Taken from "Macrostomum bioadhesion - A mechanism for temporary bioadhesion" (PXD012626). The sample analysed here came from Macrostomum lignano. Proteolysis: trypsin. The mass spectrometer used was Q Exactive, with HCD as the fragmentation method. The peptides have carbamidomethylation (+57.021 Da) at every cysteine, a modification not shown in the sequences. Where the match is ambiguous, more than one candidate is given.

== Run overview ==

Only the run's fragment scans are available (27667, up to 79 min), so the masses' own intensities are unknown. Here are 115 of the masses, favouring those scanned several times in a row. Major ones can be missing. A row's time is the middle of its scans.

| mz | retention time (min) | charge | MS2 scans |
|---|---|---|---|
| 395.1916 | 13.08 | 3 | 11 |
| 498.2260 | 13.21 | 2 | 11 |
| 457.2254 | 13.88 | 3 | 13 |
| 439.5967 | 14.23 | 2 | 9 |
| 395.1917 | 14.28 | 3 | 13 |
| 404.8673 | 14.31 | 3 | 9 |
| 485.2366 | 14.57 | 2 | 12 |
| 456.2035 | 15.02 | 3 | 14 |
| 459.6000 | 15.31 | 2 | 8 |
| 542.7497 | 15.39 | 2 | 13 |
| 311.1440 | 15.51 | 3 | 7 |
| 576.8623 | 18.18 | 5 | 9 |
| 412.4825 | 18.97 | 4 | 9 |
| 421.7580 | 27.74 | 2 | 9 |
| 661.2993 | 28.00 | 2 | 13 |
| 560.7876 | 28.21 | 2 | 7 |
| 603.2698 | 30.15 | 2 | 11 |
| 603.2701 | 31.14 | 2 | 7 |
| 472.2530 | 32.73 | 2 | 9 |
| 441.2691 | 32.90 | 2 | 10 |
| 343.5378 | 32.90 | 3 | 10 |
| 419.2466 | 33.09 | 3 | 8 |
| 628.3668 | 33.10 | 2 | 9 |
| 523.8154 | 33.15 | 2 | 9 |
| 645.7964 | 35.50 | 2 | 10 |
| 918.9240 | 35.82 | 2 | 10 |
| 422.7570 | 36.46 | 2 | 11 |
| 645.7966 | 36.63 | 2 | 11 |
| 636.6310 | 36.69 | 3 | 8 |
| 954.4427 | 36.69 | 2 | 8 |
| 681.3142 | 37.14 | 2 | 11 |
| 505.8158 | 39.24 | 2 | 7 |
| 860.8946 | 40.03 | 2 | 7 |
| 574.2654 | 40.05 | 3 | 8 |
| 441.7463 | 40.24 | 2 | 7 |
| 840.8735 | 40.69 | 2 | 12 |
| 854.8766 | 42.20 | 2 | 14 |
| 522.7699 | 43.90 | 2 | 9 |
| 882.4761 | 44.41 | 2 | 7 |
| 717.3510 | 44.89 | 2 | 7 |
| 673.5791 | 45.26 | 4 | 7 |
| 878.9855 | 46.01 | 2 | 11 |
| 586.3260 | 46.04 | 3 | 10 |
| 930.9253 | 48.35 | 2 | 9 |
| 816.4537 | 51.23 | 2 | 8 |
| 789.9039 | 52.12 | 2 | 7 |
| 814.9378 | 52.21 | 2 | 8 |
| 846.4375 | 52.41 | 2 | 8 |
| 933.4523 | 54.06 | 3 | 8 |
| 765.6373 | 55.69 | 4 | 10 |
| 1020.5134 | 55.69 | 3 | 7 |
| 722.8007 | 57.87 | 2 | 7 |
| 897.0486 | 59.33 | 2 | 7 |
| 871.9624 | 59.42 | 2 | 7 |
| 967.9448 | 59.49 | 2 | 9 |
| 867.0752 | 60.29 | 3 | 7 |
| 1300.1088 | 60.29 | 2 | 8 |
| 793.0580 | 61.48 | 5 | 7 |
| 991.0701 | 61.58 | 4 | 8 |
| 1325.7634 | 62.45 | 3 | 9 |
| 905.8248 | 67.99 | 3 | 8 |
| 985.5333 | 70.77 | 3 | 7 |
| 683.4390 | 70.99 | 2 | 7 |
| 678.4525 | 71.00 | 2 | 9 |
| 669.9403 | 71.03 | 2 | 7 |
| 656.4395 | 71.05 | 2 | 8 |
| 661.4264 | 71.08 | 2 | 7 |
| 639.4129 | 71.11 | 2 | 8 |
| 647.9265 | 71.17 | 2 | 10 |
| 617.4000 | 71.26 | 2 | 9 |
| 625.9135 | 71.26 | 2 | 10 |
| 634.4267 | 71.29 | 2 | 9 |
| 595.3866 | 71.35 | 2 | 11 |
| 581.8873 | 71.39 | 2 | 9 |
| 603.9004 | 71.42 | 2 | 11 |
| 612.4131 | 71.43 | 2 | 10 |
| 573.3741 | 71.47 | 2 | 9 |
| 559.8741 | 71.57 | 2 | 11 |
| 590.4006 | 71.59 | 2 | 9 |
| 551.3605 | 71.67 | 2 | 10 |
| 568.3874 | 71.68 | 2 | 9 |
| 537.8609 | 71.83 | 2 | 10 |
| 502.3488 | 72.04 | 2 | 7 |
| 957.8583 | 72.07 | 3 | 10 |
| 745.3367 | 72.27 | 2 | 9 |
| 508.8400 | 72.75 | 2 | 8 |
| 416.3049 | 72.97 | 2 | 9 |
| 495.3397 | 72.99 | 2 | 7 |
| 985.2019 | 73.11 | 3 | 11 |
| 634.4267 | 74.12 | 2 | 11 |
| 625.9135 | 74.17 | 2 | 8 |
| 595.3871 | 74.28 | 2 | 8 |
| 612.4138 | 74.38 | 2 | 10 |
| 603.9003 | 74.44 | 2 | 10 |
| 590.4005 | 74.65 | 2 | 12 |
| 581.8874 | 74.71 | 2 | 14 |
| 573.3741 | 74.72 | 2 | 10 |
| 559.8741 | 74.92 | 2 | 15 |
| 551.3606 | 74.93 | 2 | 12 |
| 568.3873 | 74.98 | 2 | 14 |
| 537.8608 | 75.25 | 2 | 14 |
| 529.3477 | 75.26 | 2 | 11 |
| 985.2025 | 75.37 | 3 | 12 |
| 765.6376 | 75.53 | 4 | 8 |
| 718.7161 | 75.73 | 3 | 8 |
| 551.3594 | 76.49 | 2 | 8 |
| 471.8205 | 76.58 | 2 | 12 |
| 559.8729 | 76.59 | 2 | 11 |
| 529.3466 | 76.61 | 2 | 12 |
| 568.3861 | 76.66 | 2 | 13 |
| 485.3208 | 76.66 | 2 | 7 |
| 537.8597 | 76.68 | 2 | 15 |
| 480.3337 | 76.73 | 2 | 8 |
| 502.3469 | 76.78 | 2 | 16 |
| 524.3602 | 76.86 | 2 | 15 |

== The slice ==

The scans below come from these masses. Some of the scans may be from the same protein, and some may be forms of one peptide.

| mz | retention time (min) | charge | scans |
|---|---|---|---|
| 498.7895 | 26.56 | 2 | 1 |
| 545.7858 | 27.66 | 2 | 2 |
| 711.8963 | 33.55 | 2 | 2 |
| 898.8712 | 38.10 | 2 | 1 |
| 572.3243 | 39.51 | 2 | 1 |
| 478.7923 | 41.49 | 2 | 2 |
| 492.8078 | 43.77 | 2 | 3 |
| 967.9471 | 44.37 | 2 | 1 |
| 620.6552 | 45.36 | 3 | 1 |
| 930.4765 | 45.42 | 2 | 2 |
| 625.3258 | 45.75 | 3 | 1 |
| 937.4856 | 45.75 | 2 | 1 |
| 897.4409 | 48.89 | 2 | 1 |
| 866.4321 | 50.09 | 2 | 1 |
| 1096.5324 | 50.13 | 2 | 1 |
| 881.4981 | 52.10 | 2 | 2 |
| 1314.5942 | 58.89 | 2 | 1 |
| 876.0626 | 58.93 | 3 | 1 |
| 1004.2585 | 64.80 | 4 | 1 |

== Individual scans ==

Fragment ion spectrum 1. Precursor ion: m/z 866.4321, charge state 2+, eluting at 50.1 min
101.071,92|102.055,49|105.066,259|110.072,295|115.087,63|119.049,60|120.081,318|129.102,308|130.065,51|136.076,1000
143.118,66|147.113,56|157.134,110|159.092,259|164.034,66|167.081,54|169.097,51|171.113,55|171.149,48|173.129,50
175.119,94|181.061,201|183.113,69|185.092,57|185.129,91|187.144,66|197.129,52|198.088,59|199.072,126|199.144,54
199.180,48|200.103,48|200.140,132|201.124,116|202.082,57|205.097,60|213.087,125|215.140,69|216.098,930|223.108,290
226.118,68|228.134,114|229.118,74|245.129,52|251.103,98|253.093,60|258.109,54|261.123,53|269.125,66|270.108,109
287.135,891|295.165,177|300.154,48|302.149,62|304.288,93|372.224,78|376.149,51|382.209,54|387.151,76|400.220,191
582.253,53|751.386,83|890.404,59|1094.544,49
Leading candidate: SQALLTEVHDAANSYL, very likely
Peaks accounted for:
101.071 → Q immonium
102.055 → E immonium
110.072 → H immonium
136.076 → Y immonium
157.134 → AL-CO internal
185.129 → AL internal
187.144 → LT-CO internal
197.129 → LT-H2O internal
198.088 → b2-H2O
199.072 → b2-NH3
200.103 → QA internal
201.124 → EV-CO internal
202.082 → NS internal
215.140 → LT internal
216.098 → b2
223.108 → SY-CO internal
229.118 → EV internal
251.103 → SY internal
253.093 → HD internal
258.109 → DAA internal
269.125 → b3-H2O
270.108 → b3-NH3
287.135 → b3
295.165 → y2
372.224 → a4
382.209 → b4-H2O
400.220 → b4
890.404 → y8
1094.544 → b10

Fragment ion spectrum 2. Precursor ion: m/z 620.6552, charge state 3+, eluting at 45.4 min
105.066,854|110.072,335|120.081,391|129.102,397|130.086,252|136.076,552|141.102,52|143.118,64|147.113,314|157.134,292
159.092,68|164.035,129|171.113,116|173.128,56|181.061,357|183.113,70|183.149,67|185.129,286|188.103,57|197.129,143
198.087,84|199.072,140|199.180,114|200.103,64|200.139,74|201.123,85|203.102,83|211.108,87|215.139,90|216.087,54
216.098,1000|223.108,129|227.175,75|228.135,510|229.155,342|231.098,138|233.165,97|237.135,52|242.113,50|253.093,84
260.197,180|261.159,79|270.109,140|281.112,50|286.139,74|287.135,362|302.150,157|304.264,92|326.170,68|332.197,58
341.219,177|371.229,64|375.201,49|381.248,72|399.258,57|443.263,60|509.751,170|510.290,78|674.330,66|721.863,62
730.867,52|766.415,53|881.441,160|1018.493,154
Relative to scan 1, the neutral mass is about 128.09 Da heavier. Shared peaks include that scan's b2 and b3. Moved by the same mass: scan 1's y8 to 1018.493 (y9 here).
Leading candidate: SQALLTEVHDAANSYLK, near certain
Peaks accounted for:
110.072 → H immonium
129.102 → y1-H2O
130.086 → y1-NH3
136.076 → Y immonium
147.113 → y1
188.103 → a2
198.087 → b2-H2O
199.072 → b2-NH3
216.098 → b2
260.197 → y2
270.109 → b3-NH3
287.135 → b3
399.258 → ALLT internal
509.751 → y9²⁺
510.290 → y4
674.330 → y12²⁺
721.863 → y13-H2O²⁺
730.867 → y13²⁺
766.415 → y7
881.441 → y8
1018.493 → y9

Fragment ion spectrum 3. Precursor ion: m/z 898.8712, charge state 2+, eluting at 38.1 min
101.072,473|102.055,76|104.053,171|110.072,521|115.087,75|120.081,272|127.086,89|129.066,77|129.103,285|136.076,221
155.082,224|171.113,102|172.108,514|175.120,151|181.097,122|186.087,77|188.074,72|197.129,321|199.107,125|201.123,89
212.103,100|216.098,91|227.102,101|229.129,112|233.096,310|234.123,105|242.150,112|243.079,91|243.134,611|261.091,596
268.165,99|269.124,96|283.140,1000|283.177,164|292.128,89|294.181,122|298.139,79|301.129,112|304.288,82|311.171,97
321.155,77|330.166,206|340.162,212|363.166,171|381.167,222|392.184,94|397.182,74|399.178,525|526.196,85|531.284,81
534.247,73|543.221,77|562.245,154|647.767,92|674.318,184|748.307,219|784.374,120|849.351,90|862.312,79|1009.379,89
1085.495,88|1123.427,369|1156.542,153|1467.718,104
Leading candidate: NFHYGETCGGPGQMEI, very likely
Peaks accounted for:
101.072 → Q immonium
102.055 → E immonium
104.053 → M immonium
110.072 → H immonium
120.081 → F immonium
136.076 → Y immonium
212.103 → GGP internal
234.123 → a2
243.134 → y2-H2O
269.124 → GGPG internal
283.140 → PGQ internal
340.162 → GPGQ internal
381.167 → b3-H2O
392.184 → y3
399.178 → b3
534.247 → a4
543.221 → PGQME internal
562.245 → b4
674.318 → y6
748.307 → b6
849.351 → b7
1009.379 → b8
1123.427 → b10

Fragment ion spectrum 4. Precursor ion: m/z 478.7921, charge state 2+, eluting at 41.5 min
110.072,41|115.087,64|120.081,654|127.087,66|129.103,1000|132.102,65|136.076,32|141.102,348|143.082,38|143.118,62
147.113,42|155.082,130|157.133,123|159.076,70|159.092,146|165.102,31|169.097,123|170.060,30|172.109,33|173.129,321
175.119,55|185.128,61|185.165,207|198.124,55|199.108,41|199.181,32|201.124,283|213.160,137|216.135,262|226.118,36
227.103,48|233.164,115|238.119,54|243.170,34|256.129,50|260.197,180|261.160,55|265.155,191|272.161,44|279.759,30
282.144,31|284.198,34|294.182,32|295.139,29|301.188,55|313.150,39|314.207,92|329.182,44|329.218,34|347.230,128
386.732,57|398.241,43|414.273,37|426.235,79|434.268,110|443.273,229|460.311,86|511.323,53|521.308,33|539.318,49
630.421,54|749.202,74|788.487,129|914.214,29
Leading candidate: APGTGLLSKL, near certain
Peaks accounted for:
132.102 → y1
141.102 → a2
169.097 → b2
198.124 → a3
226.118 → b3
238.119 → PGT-H2O internal
243.170 → y2-NH3
256.129 → PGT internal
260.197 → y2
272.161 → TGL internal
284.198 → GLL internal
313.150 → PGTG internal
314.207 → LLS internal
329.182 → GTGL internal
329.218 → y3-H2O
347.230 → y3
426.235 → PGTGL internal
434.268 → y9-H2O²⁺
443.273 → y9²⁺
460.311 → y4
539.318 → PGTGLL internal
630.421 → y6
788.487 → y8

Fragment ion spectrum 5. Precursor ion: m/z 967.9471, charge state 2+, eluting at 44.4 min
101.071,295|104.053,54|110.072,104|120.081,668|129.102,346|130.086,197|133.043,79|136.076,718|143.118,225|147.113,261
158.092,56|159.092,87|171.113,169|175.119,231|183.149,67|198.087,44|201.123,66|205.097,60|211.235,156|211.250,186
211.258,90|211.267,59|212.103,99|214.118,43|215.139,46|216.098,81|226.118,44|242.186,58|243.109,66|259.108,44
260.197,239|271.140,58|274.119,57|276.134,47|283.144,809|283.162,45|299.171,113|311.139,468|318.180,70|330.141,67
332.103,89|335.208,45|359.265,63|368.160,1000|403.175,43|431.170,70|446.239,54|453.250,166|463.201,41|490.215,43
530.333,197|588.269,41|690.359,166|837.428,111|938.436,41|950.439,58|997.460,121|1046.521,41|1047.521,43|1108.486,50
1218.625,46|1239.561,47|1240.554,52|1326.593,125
Leading candidate: YFGLQSNQCFCGNVLK, near certain
Peaks accounted for:
101.071 → Q immonium
120.081 → F immonium
129.102 → y1-H2O
130.086 → y1-NH3
133.043 → C(cam) immonium
136.076 → Y immonium
143.118 → GL-CO internal
147.113 → y1
171.113 → GL internal
198.087 → QS-H2O internal
205.097 → FG internal
214.118 → NV internal
216.098 → QS internal
242.186 → y2-H2O
243.109 → NQ internal
260.197 → y2
271.140 → GNV internal
283.144 → a2
299.171 → GLQ internal
311.139 → b2
318.180 → FGL internal
330.141 → QSN internal
332.103 → CGN internal
359.265 → y3
368.160 → b3
431.170 → CGNV internal
446.239 → FGLQ internal
530.333 → y5
690.359 → y6
837.428 → y7
938.436 → b8
997.460 → y8
1108.486 → y9-NH3
1239.561 → y10
1240.554 → y10 isotope
1326.593 → y11

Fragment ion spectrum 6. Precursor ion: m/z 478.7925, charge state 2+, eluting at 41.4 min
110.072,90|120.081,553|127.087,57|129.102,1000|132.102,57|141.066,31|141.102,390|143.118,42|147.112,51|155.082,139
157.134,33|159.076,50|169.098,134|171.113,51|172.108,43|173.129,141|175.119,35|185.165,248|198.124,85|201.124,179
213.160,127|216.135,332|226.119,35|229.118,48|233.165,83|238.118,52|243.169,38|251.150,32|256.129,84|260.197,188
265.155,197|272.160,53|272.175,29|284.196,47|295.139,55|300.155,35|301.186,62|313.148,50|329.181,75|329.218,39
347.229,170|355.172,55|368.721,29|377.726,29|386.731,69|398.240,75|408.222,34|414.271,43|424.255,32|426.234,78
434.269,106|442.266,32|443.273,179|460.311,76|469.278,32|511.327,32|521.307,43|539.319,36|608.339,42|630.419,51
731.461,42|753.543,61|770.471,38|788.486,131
The same precursor as scan 4 and at about the same time. Shared peaks include that scan's b3, y1, y2, y3, y4, y6, y8 and y9²⁺.
Leading candidate: APGTGLLSKL, near certain
Peaks accounted for:
132.102 → y1
141.102 → a2
169.098 → b2
198.124 → a3
226.119 → b3
238.118 → PGT-H2O internal
243.169 → y2-NH3
256.129 → PGT internal
260.197 → y2
272.160 → TGL internal
284.196 → GLL internal
313.148 → PGTG internal
329.181 → GTGL internal
329.218 → y3-H2O
347.229 → y3
426.234 → PGTGL internal
434.269 → y9-H2O²⁺
443.273 → y9²⁺
460.311 → y4
539.319 → PGTGLL internal
630.419 → y6
731.461 → y7
770.471 → y8-H2O
788.486 → y8

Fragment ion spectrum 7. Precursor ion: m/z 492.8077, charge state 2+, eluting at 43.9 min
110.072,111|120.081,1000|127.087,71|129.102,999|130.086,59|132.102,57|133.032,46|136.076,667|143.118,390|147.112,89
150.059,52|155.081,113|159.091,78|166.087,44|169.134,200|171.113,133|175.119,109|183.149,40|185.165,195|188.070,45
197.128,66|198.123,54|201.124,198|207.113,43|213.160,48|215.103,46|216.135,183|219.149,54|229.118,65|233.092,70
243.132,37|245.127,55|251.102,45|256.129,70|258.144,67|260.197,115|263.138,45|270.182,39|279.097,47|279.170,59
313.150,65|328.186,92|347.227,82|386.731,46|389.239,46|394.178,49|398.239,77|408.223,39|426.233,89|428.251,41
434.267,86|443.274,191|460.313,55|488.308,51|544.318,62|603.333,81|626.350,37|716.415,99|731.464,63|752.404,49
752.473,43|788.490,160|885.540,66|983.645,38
Leading candidate: VPGTGLLSKL, near certain
Peaks accounted for:
132.102 → y1
169.134 → a2
197.128 → b2
260.197 → y2
347.227 → y3
434.267 → y9-H2O²⁺
443.274 → y9²⁺
460.313 → y4
731.464 → y7
788.490 → y8
885.540 → y9

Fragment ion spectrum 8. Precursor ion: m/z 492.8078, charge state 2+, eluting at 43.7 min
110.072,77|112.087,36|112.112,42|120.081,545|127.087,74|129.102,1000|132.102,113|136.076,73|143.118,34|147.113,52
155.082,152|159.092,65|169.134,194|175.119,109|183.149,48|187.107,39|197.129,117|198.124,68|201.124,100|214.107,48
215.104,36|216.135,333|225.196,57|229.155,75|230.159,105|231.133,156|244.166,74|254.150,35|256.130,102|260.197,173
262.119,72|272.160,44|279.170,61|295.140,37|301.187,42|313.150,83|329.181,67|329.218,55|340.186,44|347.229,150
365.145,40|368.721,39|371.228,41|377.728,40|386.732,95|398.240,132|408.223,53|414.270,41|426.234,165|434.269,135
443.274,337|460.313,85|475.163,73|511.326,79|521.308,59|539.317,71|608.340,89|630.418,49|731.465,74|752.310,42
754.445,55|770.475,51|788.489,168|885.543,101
The same precursor as scan 7 and at about the same time. Recurring here: scan 7's y1, y2, y3, y4, y7, y8, y9 and y9²⁺.
Leading candidate: VPGTGLLSKL, near certain
Peaks accounted for:
132.102 → y1
169.134 → a2
197.129 → b2
254.150 → b3
256.130 → PGT internal
260.197 → y2
272.160 → TGL internal
313.150 → PGTG internal
329.181 → GTGL internal
329.218 → y3-H2O
347.229 → y3
371.228 → GLLS internal
426.234 → PGTGL internal
434.269 → y9-H2O²⁺
443.274 → y9²⁺
460.313 → y4
539.317 → PGTGLL internal
630.418 → y6
731.465 → y7
770.475 → y8-H2O
788.489 → y8
885.543 → y9

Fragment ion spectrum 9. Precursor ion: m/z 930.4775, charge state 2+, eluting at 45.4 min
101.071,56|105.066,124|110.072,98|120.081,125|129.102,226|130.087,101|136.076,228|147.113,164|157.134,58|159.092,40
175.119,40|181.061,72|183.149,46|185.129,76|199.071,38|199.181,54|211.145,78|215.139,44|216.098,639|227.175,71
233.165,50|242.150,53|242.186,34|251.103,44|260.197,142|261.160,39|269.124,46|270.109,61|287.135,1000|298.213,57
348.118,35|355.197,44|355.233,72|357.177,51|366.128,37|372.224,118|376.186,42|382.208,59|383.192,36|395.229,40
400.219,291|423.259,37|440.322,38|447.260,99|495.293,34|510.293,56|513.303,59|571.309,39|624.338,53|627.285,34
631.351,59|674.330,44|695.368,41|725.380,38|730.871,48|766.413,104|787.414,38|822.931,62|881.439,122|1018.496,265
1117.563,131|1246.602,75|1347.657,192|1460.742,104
The same neutral mass as scan 2, at another charge and at about the same time. Recurring here: scan 2's y1, y2, y4, y7, y8, y9, y12²⁺ and y13²⁺.
Leading candidate: SQALLTEVHDAANSYLK, near certain
Peaks accounted for:
101.071 → Q immonium
110.072 → H immonium
129.102 → y1-H2O
130.087 → y1-NH3
136.076 → Y immonium
147.113 → y1
157.134 → AL-CO internal
185.129 → AL internal
199.071 → b2-NH3
199.181 → LL-CO internal
215.139 → LT internal
216.098 → b2
227.175 → LL internal
242.186 → y2-H2O
251.103 → SY internal
260.197 → y2
269.124 → b3-H2O
270.109 → b3-NH3
287.135 → b3
298.213 → ALL internal
372.224 → a4
382.208 → b4-H2O
383.192 → b4-NH3
400.219 → b4
423.259 → y3
495.293 → b5-H2O
510.293 → y4
513.303 → b5
624.338 → y5
674.330 → y12²⁺
695.368 → y6
725.380 → b7-H2O
730.871 → y13²⁺
766.413 → y7
787.414 → y14²⁺
822.931 → y15²⁺
881.439 → y8
1018.496 → y9
1117.563 → y10
1246.602 → y11
1347.657 → y12
1460.742 → y13

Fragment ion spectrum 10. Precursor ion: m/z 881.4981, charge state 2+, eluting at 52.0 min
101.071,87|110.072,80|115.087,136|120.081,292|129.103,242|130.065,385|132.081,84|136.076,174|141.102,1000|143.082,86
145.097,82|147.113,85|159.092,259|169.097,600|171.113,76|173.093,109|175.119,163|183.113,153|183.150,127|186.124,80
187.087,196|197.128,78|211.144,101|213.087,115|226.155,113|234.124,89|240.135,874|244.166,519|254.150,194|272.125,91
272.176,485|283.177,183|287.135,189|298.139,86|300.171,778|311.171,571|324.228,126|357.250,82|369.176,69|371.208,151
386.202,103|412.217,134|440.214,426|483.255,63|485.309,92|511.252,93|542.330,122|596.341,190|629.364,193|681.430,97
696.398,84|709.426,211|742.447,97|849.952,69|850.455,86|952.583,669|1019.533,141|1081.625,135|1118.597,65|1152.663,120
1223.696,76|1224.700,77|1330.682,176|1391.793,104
Leading candidate: LWAPAAAEPLLSGQLPK, near certain
Peaks accounted for:
101.071 → Q immonium
129.103 → y1-H2O
147.113 → y1
159.092 → W immonium
226.155 → y2-H2O
240.135 → APA internal
244.166 → y2
272.125 → AAE internal
272.176 → a2
298.139 → AEP internal
300.171 → b2
311.171 → APAA internal
324.228 → PLL internal
357.250 → y3
369.176 → AAEP internal
371.208 → b3
386.202 → LSGQ internal
440.214 → PAAAE internal
485.309 → y4
542.330 → y5
596.341 → PLLSGQ internal
629.364 → y6
696.398 → y14²⁺
742.447 → y7
952.583 → y9
1081.625 → y10
1152.663 → y11
1223.696 → y12
1224.700 → y12 isotope
1391.793 → y14

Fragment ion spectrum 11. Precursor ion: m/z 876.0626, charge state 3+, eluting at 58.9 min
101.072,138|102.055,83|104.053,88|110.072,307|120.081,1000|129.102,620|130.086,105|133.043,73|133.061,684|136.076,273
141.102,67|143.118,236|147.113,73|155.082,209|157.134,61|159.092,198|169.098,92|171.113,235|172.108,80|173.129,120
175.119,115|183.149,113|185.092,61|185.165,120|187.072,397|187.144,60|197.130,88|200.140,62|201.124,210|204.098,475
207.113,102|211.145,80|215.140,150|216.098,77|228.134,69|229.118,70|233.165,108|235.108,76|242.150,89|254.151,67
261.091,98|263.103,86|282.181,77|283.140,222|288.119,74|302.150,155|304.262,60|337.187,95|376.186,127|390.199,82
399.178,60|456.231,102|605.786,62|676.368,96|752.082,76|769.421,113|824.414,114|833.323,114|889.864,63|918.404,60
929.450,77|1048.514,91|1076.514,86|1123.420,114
Leading candidate: NFHYGETCGGPGQMEIFDLVAVAN, likely
Peaks accounted for:
101.072 → Q immonium
102.055 → E immonium
104.053 → M immonium
110.072 → H immonium
120.081 → F immonium
133.043 → C(cam) immonium
133.061 → y1
136.076 → Y immonium
187.072 → y2-NH3
204.098 → y2
242.150 → AVA internal
283.140 → PGQ internal
288.119 → GET internal
376.186 → IFD internal
390.199 → EIF internal
399.178 → b3
833.323 → b15²⁺
889.864 → b16²⁺
1123.420 → b10

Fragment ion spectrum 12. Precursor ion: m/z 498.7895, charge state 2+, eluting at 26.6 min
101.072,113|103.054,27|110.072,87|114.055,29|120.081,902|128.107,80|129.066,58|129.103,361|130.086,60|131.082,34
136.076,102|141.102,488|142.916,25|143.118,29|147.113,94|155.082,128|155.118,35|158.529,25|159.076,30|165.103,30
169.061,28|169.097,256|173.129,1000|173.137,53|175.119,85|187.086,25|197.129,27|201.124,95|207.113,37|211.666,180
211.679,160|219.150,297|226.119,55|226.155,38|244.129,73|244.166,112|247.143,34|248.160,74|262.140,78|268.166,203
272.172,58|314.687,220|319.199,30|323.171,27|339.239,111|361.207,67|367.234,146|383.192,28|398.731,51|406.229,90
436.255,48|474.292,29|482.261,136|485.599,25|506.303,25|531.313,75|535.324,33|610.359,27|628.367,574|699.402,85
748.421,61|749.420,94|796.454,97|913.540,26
Leading candidate: TVPAPGLVDK, near certain
Peaks accounted for:
129.103 → y1-H2O
130.086 → y1-NH3
147.113 → y1
173.129 → a2
201.124 → b2
226.119 → APG internal
244.129 → y2-H2O
262.140 → y2
268.166 → VPA internal
314.687 → y6²⁺
323.171 → PAPG internal
361.207 → y3
367.234 → PGLV internal
398.731 → y8²⁺
436.255 → PAPGL internal
474.292 → y4
482.261 → PGLVD internal
531.313 → y5
535.324 → PAPGLV internal
610.359 → y6-H2O
628.367 → y6
699.402 → y7
796.454 → y8

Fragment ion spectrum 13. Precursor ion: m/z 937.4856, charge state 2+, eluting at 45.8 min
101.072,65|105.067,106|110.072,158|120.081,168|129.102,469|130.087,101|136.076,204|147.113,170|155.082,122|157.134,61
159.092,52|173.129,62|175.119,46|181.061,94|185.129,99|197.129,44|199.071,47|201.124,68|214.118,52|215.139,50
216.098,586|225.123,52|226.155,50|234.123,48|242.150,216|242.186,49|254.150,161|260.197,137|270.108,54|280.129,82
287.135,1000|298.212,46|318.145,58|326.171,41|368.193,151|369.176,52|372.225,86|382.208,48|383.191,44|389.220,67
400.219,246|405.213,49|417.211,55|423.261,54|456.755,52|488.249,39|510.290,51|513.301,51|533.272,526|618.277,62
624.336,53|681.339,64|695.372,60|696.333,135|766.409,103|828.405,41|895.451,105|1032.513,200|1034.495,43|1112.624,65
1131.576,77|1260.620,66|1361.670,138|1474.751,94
Leading candidate: SQALLTEVHEAANSYLK, near certain
Peaks accounted for:
101.072 → Q immonium
110.072 → H immonium
129.102 → y1-H2O
130.087 → y1-NH3
136.076 → Y immonium
147.113 → y1
157.134 → AL-CO internal
185.129 → AL internal
197.129 → LT-H2O internal
199.071 → b2-NH3
215.139 → LT internal
216.098 → b2
242.186 → y2-H2O
260.197 → y2
270.108 → b3-NH3
287.135 → b3
298.212 → ALL internal
372.225 → a4
382.208 → b4-H2O
383.191 → b4-NH3
400.219 → b4
423.261 → y3
510.290 → y4
513.301 → b5
624.336 → y5
681.339 → y12²⁺
695.372 → y6
766.409 → y7
895.451 → y8
1032.513 → y9
1131.576 → y10
1260.620 → y11
1361.670 → y12
1474.751 → y13

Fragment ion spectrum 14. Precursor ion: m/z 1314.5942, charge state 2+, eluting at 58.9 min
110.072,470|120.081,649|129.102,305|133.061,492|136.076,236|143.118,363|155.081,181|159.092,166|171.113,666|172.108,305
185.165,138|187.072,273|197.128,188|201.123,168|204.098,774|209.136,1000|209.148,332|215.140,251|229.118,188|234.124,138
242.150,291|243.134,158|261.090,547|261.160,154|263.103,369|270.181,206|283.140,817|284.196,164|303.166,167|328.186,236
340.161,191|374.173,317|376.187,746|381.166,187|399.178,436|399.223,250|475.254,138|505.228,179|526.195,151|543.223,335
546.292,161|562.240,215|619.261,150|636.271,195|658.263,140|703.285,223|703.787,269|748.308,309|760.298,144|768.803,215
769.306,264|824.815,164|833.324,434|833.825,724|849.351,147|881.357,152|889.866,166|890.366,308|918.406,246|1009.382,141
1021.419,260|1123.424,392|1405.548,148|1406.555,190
Leading candidate: NFHYGETCGGPGQMEIFDLVAVAN selected as M+2, near certain
Peaks accounted for:
110.072 → H immonium
120.081 → F immonium
133.061 → y1
136.076 → Y immonium
187.072 → y2-NH3
204.098 → y2
234.124 → a2
242.150 → AVA internal
270.181 → VAV internal
283.140 → PGQ internal
284.196 → LVA internal
303.166 → y3
328.186 → DLV internal
340.161 → GPGQ internal
374.173 → MEI internal
376.187 → IFD internal
381.166 → b3-H2O
399.178 → b3
399.223 → DLVA internal
475.254 → FDLV internal
505.228 → EIFD internal
543.223 → PGQME internal
562.240 → b4
619.261 → b5
703.285 → b13²⁺
703.787 → b13²⁺ isotope
748.308 → b6
768.803 → b14²⁺
769.306 → b14²⁺ isotope
824.815 → b15-NH3²⁺
833.324 → b15²⁺
833.825 → b15²⁺ isotope
849.351 → b7
881.357 → b16-NH3²⁺
889.866 → b16²⁺
890.366 → b16²⁺ isotope
1009.382 → b8
1123.424 → b10
1405.548 → b13
1406.555 → b13 isotope

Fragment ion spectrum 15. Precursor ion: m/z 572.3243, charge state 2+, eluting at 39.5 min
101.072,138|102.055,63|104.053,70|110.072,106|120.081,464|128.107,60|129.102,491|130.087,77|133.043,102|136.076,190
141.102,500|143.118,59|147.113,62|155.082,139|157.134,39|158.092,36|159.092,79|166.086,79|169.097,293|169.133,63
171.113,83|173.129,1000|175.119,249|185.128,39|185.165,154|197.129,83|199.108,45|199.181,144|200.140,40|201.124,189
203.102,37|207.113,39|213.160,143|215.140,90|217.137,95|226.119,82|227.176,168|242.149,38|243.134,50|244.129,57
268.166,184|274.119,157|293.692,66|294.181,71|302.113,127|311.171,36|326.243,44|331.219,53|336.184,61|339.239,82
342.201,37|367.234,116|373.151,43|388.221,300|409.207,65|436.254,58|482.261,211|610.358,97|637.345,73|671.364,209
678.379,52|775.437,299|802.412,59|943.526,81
Compared with scan 12, this peptide measures about 147.07 Da heavier. Recurring here: scan 12's b2. Moved by the same mass, divided by the ion's charge: that scan's y1 to 294.181 (y2 here), y2 to 409.207 (y3 here), y5 to 678.379 (y6 here), y6 to 775.437 (y7 here), y6²⁺ to 388.221 (y7²⁺ here).
Leading candidate: TVPAPGLVDKF, near certain
Peaks accounted for:
120.081 → F immonium
166.086 → y1
173.129 → a2
201.124 → b2
226.119 → APG internal
268.166 → VPA internal
294.181 → y2
367.234 → PGLV internal
388.221 → y7²⁺
409.207 → y3
436.254 → PAPGL internal
482.261 → PGLVD internal
610.358 → PGLVDK internal
678.379 → y6
775.437 → y7
943.526 → y9

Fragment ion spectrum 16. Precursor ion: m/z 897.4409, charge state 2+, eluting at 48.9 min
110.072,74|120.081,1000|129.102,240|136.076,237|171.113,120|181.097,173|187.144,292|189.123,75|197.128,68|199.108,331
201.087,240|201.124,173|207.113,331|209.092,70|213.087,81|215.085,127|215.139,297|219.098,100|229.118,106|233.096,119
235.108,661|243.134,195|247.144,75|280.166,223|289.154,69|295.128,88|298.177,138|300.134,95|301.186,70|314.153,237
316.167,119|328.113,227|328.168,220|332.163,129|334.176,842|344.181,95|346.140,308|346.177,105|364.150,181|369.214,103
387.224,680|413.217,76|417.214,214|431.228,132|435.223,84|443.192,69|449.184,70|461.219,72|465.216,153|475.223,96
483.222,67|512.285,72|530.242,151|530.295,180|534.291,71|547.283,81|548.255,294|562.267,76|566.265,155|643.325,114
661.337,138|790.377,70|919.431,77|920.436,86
Leading candidate: unidentified

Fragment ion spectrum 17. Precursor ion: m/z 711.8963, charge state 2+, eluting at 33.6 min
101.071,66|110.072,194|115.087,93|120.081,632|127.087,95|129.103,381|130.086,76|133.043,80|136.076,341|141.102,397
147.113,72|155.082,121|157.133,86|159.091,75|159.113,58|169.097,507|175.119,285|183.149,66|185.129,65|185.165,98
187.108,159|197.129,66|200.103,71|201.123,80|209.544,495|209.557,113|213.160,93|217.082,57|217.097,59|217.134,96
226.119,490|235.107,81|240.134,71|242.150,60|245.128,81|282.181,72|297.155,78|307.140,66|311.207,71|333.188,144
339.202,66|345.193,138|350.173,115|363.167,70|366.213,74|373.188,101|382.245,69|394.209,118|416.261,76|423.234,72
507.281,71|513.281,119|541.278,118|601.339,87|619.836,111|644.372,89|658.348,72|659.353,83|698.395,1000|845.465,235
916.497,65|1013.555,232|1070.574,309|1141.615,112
Leading candidate: LAPAGPAFPGQAAVR, near certain
Peaks accounted for:
101.071 → Q immonium
120.081 → F immonium
157.133 → a2
175.119 → y1
185.129 → b2
226.119 → PAG internal
240.134 → APA internal
242.150 → AAV internal
282.181 → b3
297.155 → APAG internal
373.188 → GPAF internal
394.209 → PAGPA internal
416.261 → y4
423.234 → y8²⁺
507.281 → y10²⁺
541.278 → PAGPAF internal
601.339 → y6
619.836 → y13²⁺
698.395 → y7
845.465 → y8
916.497 → y9
1013.555 → y10
1070.574 → y11
1141.615 → y12

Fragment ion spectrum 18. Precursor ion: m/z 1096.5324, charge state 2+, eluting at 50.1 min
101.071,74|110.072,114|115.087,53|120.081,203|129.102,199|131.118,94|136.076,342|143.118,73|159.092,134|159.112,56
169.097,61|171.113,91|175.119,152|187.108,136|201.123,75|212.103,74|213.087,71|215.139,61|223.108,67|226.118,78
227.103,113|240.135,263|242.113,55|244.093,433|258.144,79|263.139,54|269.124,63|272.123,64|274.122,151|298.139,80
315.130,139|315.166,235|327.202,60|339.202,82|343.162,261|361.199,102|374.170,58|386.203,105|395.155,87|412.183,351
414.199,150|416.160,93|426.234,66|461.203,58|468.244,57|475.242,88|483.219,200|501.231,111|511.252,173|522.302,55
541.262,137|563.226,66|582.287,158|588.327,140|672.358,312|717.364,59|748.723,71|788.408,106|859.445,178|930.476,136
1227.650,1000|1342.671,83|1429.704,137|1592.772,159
Leading candidate: AGDVASVYSDPSLAAAELNWR, near certain
Peaks accounted for:
101.071 → a2
136.076 → Y immonium
143.118 → VA-CO internal
159.092 → W immonium
159.112 → SV-CO internal
169.097 → SV-H2O internal
171.113 → VA internal
175.119 → y1
187.108 → SV internal
201.123 → SL internal
213.087 → DP internal
240.135 → VAS-H2O internal
244.093 → b3
258.144 → VAS internal
263.139 → VY internal
272.123 → GDV internal
315.166 → a4
327.202 → LAAA internal
343.162 → b4
361.199 → y2
386.203 → a5
414.199 → b5
475.242 → y3
483.219 → b6-H2O
501.231 → b6
582.287 → b7-H2O
588.327 → y4
717.364 → y5
788.408 → y6
859.445 → y7
930.476 → y8
1227.650 → y11
1342.671 → y12
1429.704 → y13
1592.772 → y14

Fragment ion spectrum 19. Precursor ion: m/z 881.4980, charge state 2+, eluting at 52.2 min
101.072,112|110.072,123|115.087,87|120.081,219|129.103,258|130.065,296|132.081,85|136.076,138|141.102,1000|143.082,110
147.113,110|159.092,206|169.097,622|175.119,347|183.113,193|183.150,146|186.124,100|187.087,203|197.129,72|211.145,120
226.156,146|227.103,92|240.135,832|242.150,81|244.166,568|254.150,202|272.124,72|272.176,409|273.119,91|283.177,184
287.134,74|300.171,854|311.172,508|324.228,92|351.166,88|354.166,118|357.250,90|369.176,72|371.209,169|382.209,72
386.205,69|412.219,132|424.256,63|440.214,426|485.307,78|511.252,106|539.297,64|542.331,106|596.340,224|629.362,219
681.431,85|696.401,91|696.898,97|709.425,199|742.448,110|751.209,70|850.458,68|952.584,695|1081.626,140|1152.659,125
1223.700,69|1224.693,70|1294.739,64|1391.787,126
The same precursor as scan 10 and at about the same time. Shared peaks include scan 10's y6, y7, y9, y10, y11, y12, y14 and y14²⁺.
Leading candidate: LWAPAAAEPLLSGQLPK, near certain
Peaks accounted for:
101.072 → Q immonium
129.103 → y1-H2O
147.113 → y1
159.092 → W immonium
226.156 → y2-H2O
240.135 → APA internal
244.166 → y2
272.124 → AAE internal
272.176 → a2
273.119 → SGQ internal
300.171 → b2
311.172 → APAA internal
324.228 → PLL internal
357.250 → y3
369.176 → AAEP internal
371.209 → b3
386.205 → LSGQ internal
440.214 → PAAAE internal
485.307 → y4
539.297 → b5
542.331 → y5
596.340 → PLLSGQ internal
629.362 → y6
696.401 → y14²⁺
696.898 → y14²⁺ isotope
742.448 → y7
952.584 → y9
1081.626 → y10
1152.659 → y11
1223.700 → y12
1224.693 → y12 isotope
1294.739 → y13
1391.787 → y14

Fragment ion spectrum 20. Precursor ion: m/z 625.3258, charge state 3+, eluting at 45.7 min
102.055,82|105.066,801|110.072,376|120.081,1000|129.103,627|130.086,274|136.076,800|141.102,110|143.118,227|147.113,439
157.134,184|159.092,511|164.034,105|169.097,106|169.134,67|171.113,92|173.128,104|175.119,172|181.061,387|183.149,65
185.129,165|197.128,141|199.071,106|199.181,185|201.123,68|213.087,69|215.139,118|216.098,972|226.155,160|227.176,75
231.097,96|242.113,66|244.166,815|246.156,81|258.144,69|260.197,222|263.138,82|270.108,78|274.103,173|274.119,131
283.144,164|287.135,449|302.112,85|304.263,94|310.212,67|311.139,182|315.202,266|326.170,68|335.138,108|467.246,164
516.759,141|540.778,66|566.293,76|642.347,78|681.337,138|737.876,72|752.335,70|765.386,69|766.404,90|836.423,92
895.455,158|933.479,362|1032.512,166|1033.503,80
Same neutral mass as scan 13, at another charge and at about the same time. Recurring here: scan 13's b2, b3, y1, y2, y7, y8, y9 and y12²⁺.
Leading candidate: SQALLTEVHEAANSYLK, near certain
Peaks accounted for:
102.055 → E immonium
110.072 → H immonium
129.103 → y1-H2O
130.086 → y1-NH3
136.076 → Y immonium
147.113 → y1
199.071 → b2-NH3
216.098 → b2
260.197 → y2
270.108 → b3-NH3
287.135 → b3
516.759 → y9²⁺
566.293 → y10²⁺
681.337 → y12²⁺
737.876 → y13²⁺
766.404 → y7
895.455 → y8
1032.512 → y9

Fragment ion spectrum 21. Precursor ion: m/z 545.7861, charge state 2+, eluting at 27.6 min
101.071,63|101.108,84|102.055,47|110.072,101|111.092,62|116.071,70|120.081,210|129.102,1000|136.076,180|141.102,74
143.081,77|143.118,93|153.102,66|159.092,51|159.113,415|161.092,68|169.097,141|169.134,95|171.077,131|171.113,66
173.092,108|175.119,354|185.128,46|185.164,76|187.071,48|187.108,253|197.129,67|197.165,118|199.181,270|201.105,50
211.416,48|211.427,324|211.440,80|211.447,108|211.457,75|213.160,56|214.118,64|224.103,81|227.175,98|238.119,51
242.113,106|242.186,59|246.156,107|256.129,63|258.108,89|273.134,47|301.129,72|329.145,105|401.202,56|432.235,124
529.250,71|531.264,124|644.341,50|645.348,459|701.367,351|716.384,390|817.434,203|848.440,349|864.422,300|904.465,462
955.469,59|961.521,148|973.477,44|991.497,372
Leading candidate: VSSTAVNWAR, near certain
Peaks accounted for:
159.092 → W immonium
159.113 → a2
169.097 → b2-H2O
175.119 → y1
187.108 → b2
246.156 → y2
256.129 → b3-H2O
432.235 → y3
529.250 → y4-NH3
645.348 → y5
716.384 → y6
817.434 → y7
904.465 → y8
991.497 → y9

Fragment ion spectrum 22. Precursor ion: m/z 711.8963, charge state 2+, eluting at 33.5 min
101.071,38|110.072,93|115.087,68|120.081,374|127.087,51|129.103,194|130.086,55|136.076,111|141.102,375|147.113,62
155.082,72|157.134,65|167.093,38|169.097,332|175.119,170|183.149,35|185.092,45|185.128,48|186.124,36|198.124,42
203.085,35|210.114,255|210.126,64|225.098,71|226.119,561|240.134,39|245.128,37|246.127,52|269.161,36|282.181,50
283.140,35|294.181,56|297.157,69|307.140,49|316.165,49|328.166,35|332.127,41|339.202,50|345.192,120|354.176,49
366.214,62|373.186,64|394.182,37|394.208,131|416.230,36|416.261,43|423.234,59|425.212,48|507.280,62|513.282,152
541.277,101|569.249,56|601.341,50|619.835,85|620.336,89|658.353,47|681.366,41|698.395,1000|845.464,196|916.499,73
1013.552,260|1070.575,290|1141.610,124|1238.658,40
Same precursor as scan 17 and at about the same time. The peaks in common include that scan's y8, y8²⁺, y9, y10, y10²⁺, y11, y12 and y13²⁺.
Leading candidate: LAPAGPAFPGQAAVR, near certain
Peaks accounted for:
101.071 → Q immonium
120.081 → F immonium
127.087 → GP-CO internal
141.102 → AP-CO internal
155.082 → GP internal
157.134 → a2
169.097 → AP internal
175.119 → y1
185.128 → b2
226.119 → PAG internal
240.134 → APA internal
245.128 → FP internal
282.181 → b3
283.140 → PGQ internal
297.157 → APAG internal
316.165 → PAF internal
354.176 → PGQA internal
373.186 → GPAF internal
394.208 → PAGPA internal
416.261 → y4
423.234 → y8²⁺
425.212 → PGQAA internal
507.280 → y10²⁺
541.277 → PAGPAF internal
601.341 → y6
619.835 → y13²⁺
620.336 → y13²⁺ isotope
681.366 → y7-NH3
698.395 → y7
845.464 → y8
916.499 → y9
1013.552 → y10
1070.575 → y11
1141.610 → y12
1238.658 → y13

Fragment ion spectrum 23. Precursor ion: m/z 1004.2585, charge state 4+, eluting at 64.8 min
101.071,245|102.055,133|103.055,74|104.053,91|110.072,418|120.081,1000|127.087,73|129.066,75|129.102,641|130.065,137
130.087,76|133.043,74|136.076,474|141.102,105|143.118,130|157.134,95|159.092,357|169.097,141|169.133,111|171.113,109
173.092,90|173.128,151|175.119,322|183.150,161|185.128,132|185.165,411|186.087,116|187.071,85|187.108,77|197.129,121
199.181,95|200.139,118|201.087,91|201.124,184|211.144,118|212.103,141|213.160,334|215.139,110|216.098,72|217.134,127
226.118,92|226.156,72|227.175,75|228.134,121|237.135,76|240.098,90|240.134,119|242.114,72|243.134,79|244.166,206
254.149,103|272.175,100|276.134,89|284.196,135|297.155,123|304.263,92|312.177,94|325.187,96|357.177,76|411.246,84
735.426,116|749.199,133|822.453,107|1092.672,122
Leading candidate: not identified

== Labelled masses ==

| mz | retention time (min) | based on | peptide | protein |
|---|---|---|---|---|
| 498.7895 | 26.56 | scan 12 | TVPAPGLVDK | ATP synthase subunit d, mitochondrial (A0A1I8I4Q9) |
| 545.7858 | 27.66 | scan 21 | VSSTAVNWAR | ATP synthase subunit d, mitochondrial (A0A1I8I4Q9) |
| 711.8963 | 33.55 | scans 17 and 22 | LAPAGPAFPGQAAVR | Aldehyde dehydrogenase domain-containing protein (A0A267GEI6) |
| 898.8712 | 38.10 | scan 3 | NFHYGETCGGPGQMEI | WSC domain-containing protein (A0A267F8E5) |
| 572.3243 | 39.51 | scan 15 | TVPAPGLVDKF | ATP synthase subunit d, mitochondrial (A0A1I8I4Q9) |
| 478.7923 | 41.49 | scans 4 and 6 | APGTGLLSKL | a variant or close relative of ATP synthase subunit d, mitochondrial (A0A1I8I4Q9) |
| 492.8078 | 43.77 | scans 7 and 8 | VPGTGLLSKL | ATP synthase subunit d, mitochondrial (A0A1I8I4Q9) |
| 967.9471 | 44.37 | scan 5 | YFGLQSNQCFCGNVLK | WSC domain-containing protein (A0A267F8E5) |
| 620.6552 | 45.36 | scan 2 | SQALLTEVHDAANSYLK | ATP synthase subunit d, mitochondrial (A0A1I8I4Q9) |
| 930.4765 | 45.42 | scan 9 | SQALLTEVHDAANSYLK | ATP synthase subunit d, mitochondrial (A0A1I8I4Q9) |
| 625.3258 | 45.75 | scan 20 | SQALLTEVHEAANSYLK | a variant or close relative of ATP synthase subunit d, mitochondrial (A0A1I8I4Q9) |
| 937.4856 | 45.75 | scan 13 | SQALLTEVHEAANSYLK | a variant or close relative of ATP synthase subunit d, mitochondrial (A0A1I8I4Q9) |
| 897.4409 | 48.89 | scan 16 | unknown | - |
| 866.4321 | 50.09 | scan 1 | SQALLTEVHDAANSYL | ATP synthase subunit d, mitochondrial (A0A1I8I4Q9) |
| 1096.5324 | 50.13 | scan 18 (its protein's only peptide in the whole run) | AGDVASVYSDPSLAAAELNWR | UDP-glucose 4-epimerase (A0A1I8GDJ6) (rests on one peptide) |
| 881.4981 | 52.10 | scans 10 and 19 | LWAPAAAEPLLSGQLPK | Aldehyde dehydrogenase domain-containing protein (A0A267GEI6) |
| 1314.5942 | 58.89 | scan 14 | NFHYGETCGGPGQMEIFDLVAVAN selected as M+2 | WSC domain-containing protein (A0A267F8E5) |
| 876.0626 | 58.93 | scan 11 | NFHYGETCGGPGQMEIFDLVAVAN (uncertain) | WSC domain-containing protein (A0A267F8E5), if the peptide is right |
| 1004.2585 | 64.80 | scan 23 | unknown | - |

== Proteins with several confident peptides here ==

- Scans 1, 2, 4, 6, 7, 8, 9, 12, 13, 15, 20 and 21: 8 peptides of ATP synthase subunit d, mitochondrial (A0A1I8I4Q9) or of its close relatives.
- Scans 3, 5 and 14: 3 peptides of WSC domain-containing protein (BOX15_Mlig012890g2, A0A267F8E5). These scans cover residues 62-77 and 196-219 of its 219 residues. Scan 11 may belong here too.
- Scans 10, 17, 19 and 22: 2 peptides of Aldehyde dehydrogenase domain-containing protein (BOX15_Mlig023222g3, A0A267GEI6). These scans cover residues 227-243 and 542-556 of its 712 residues.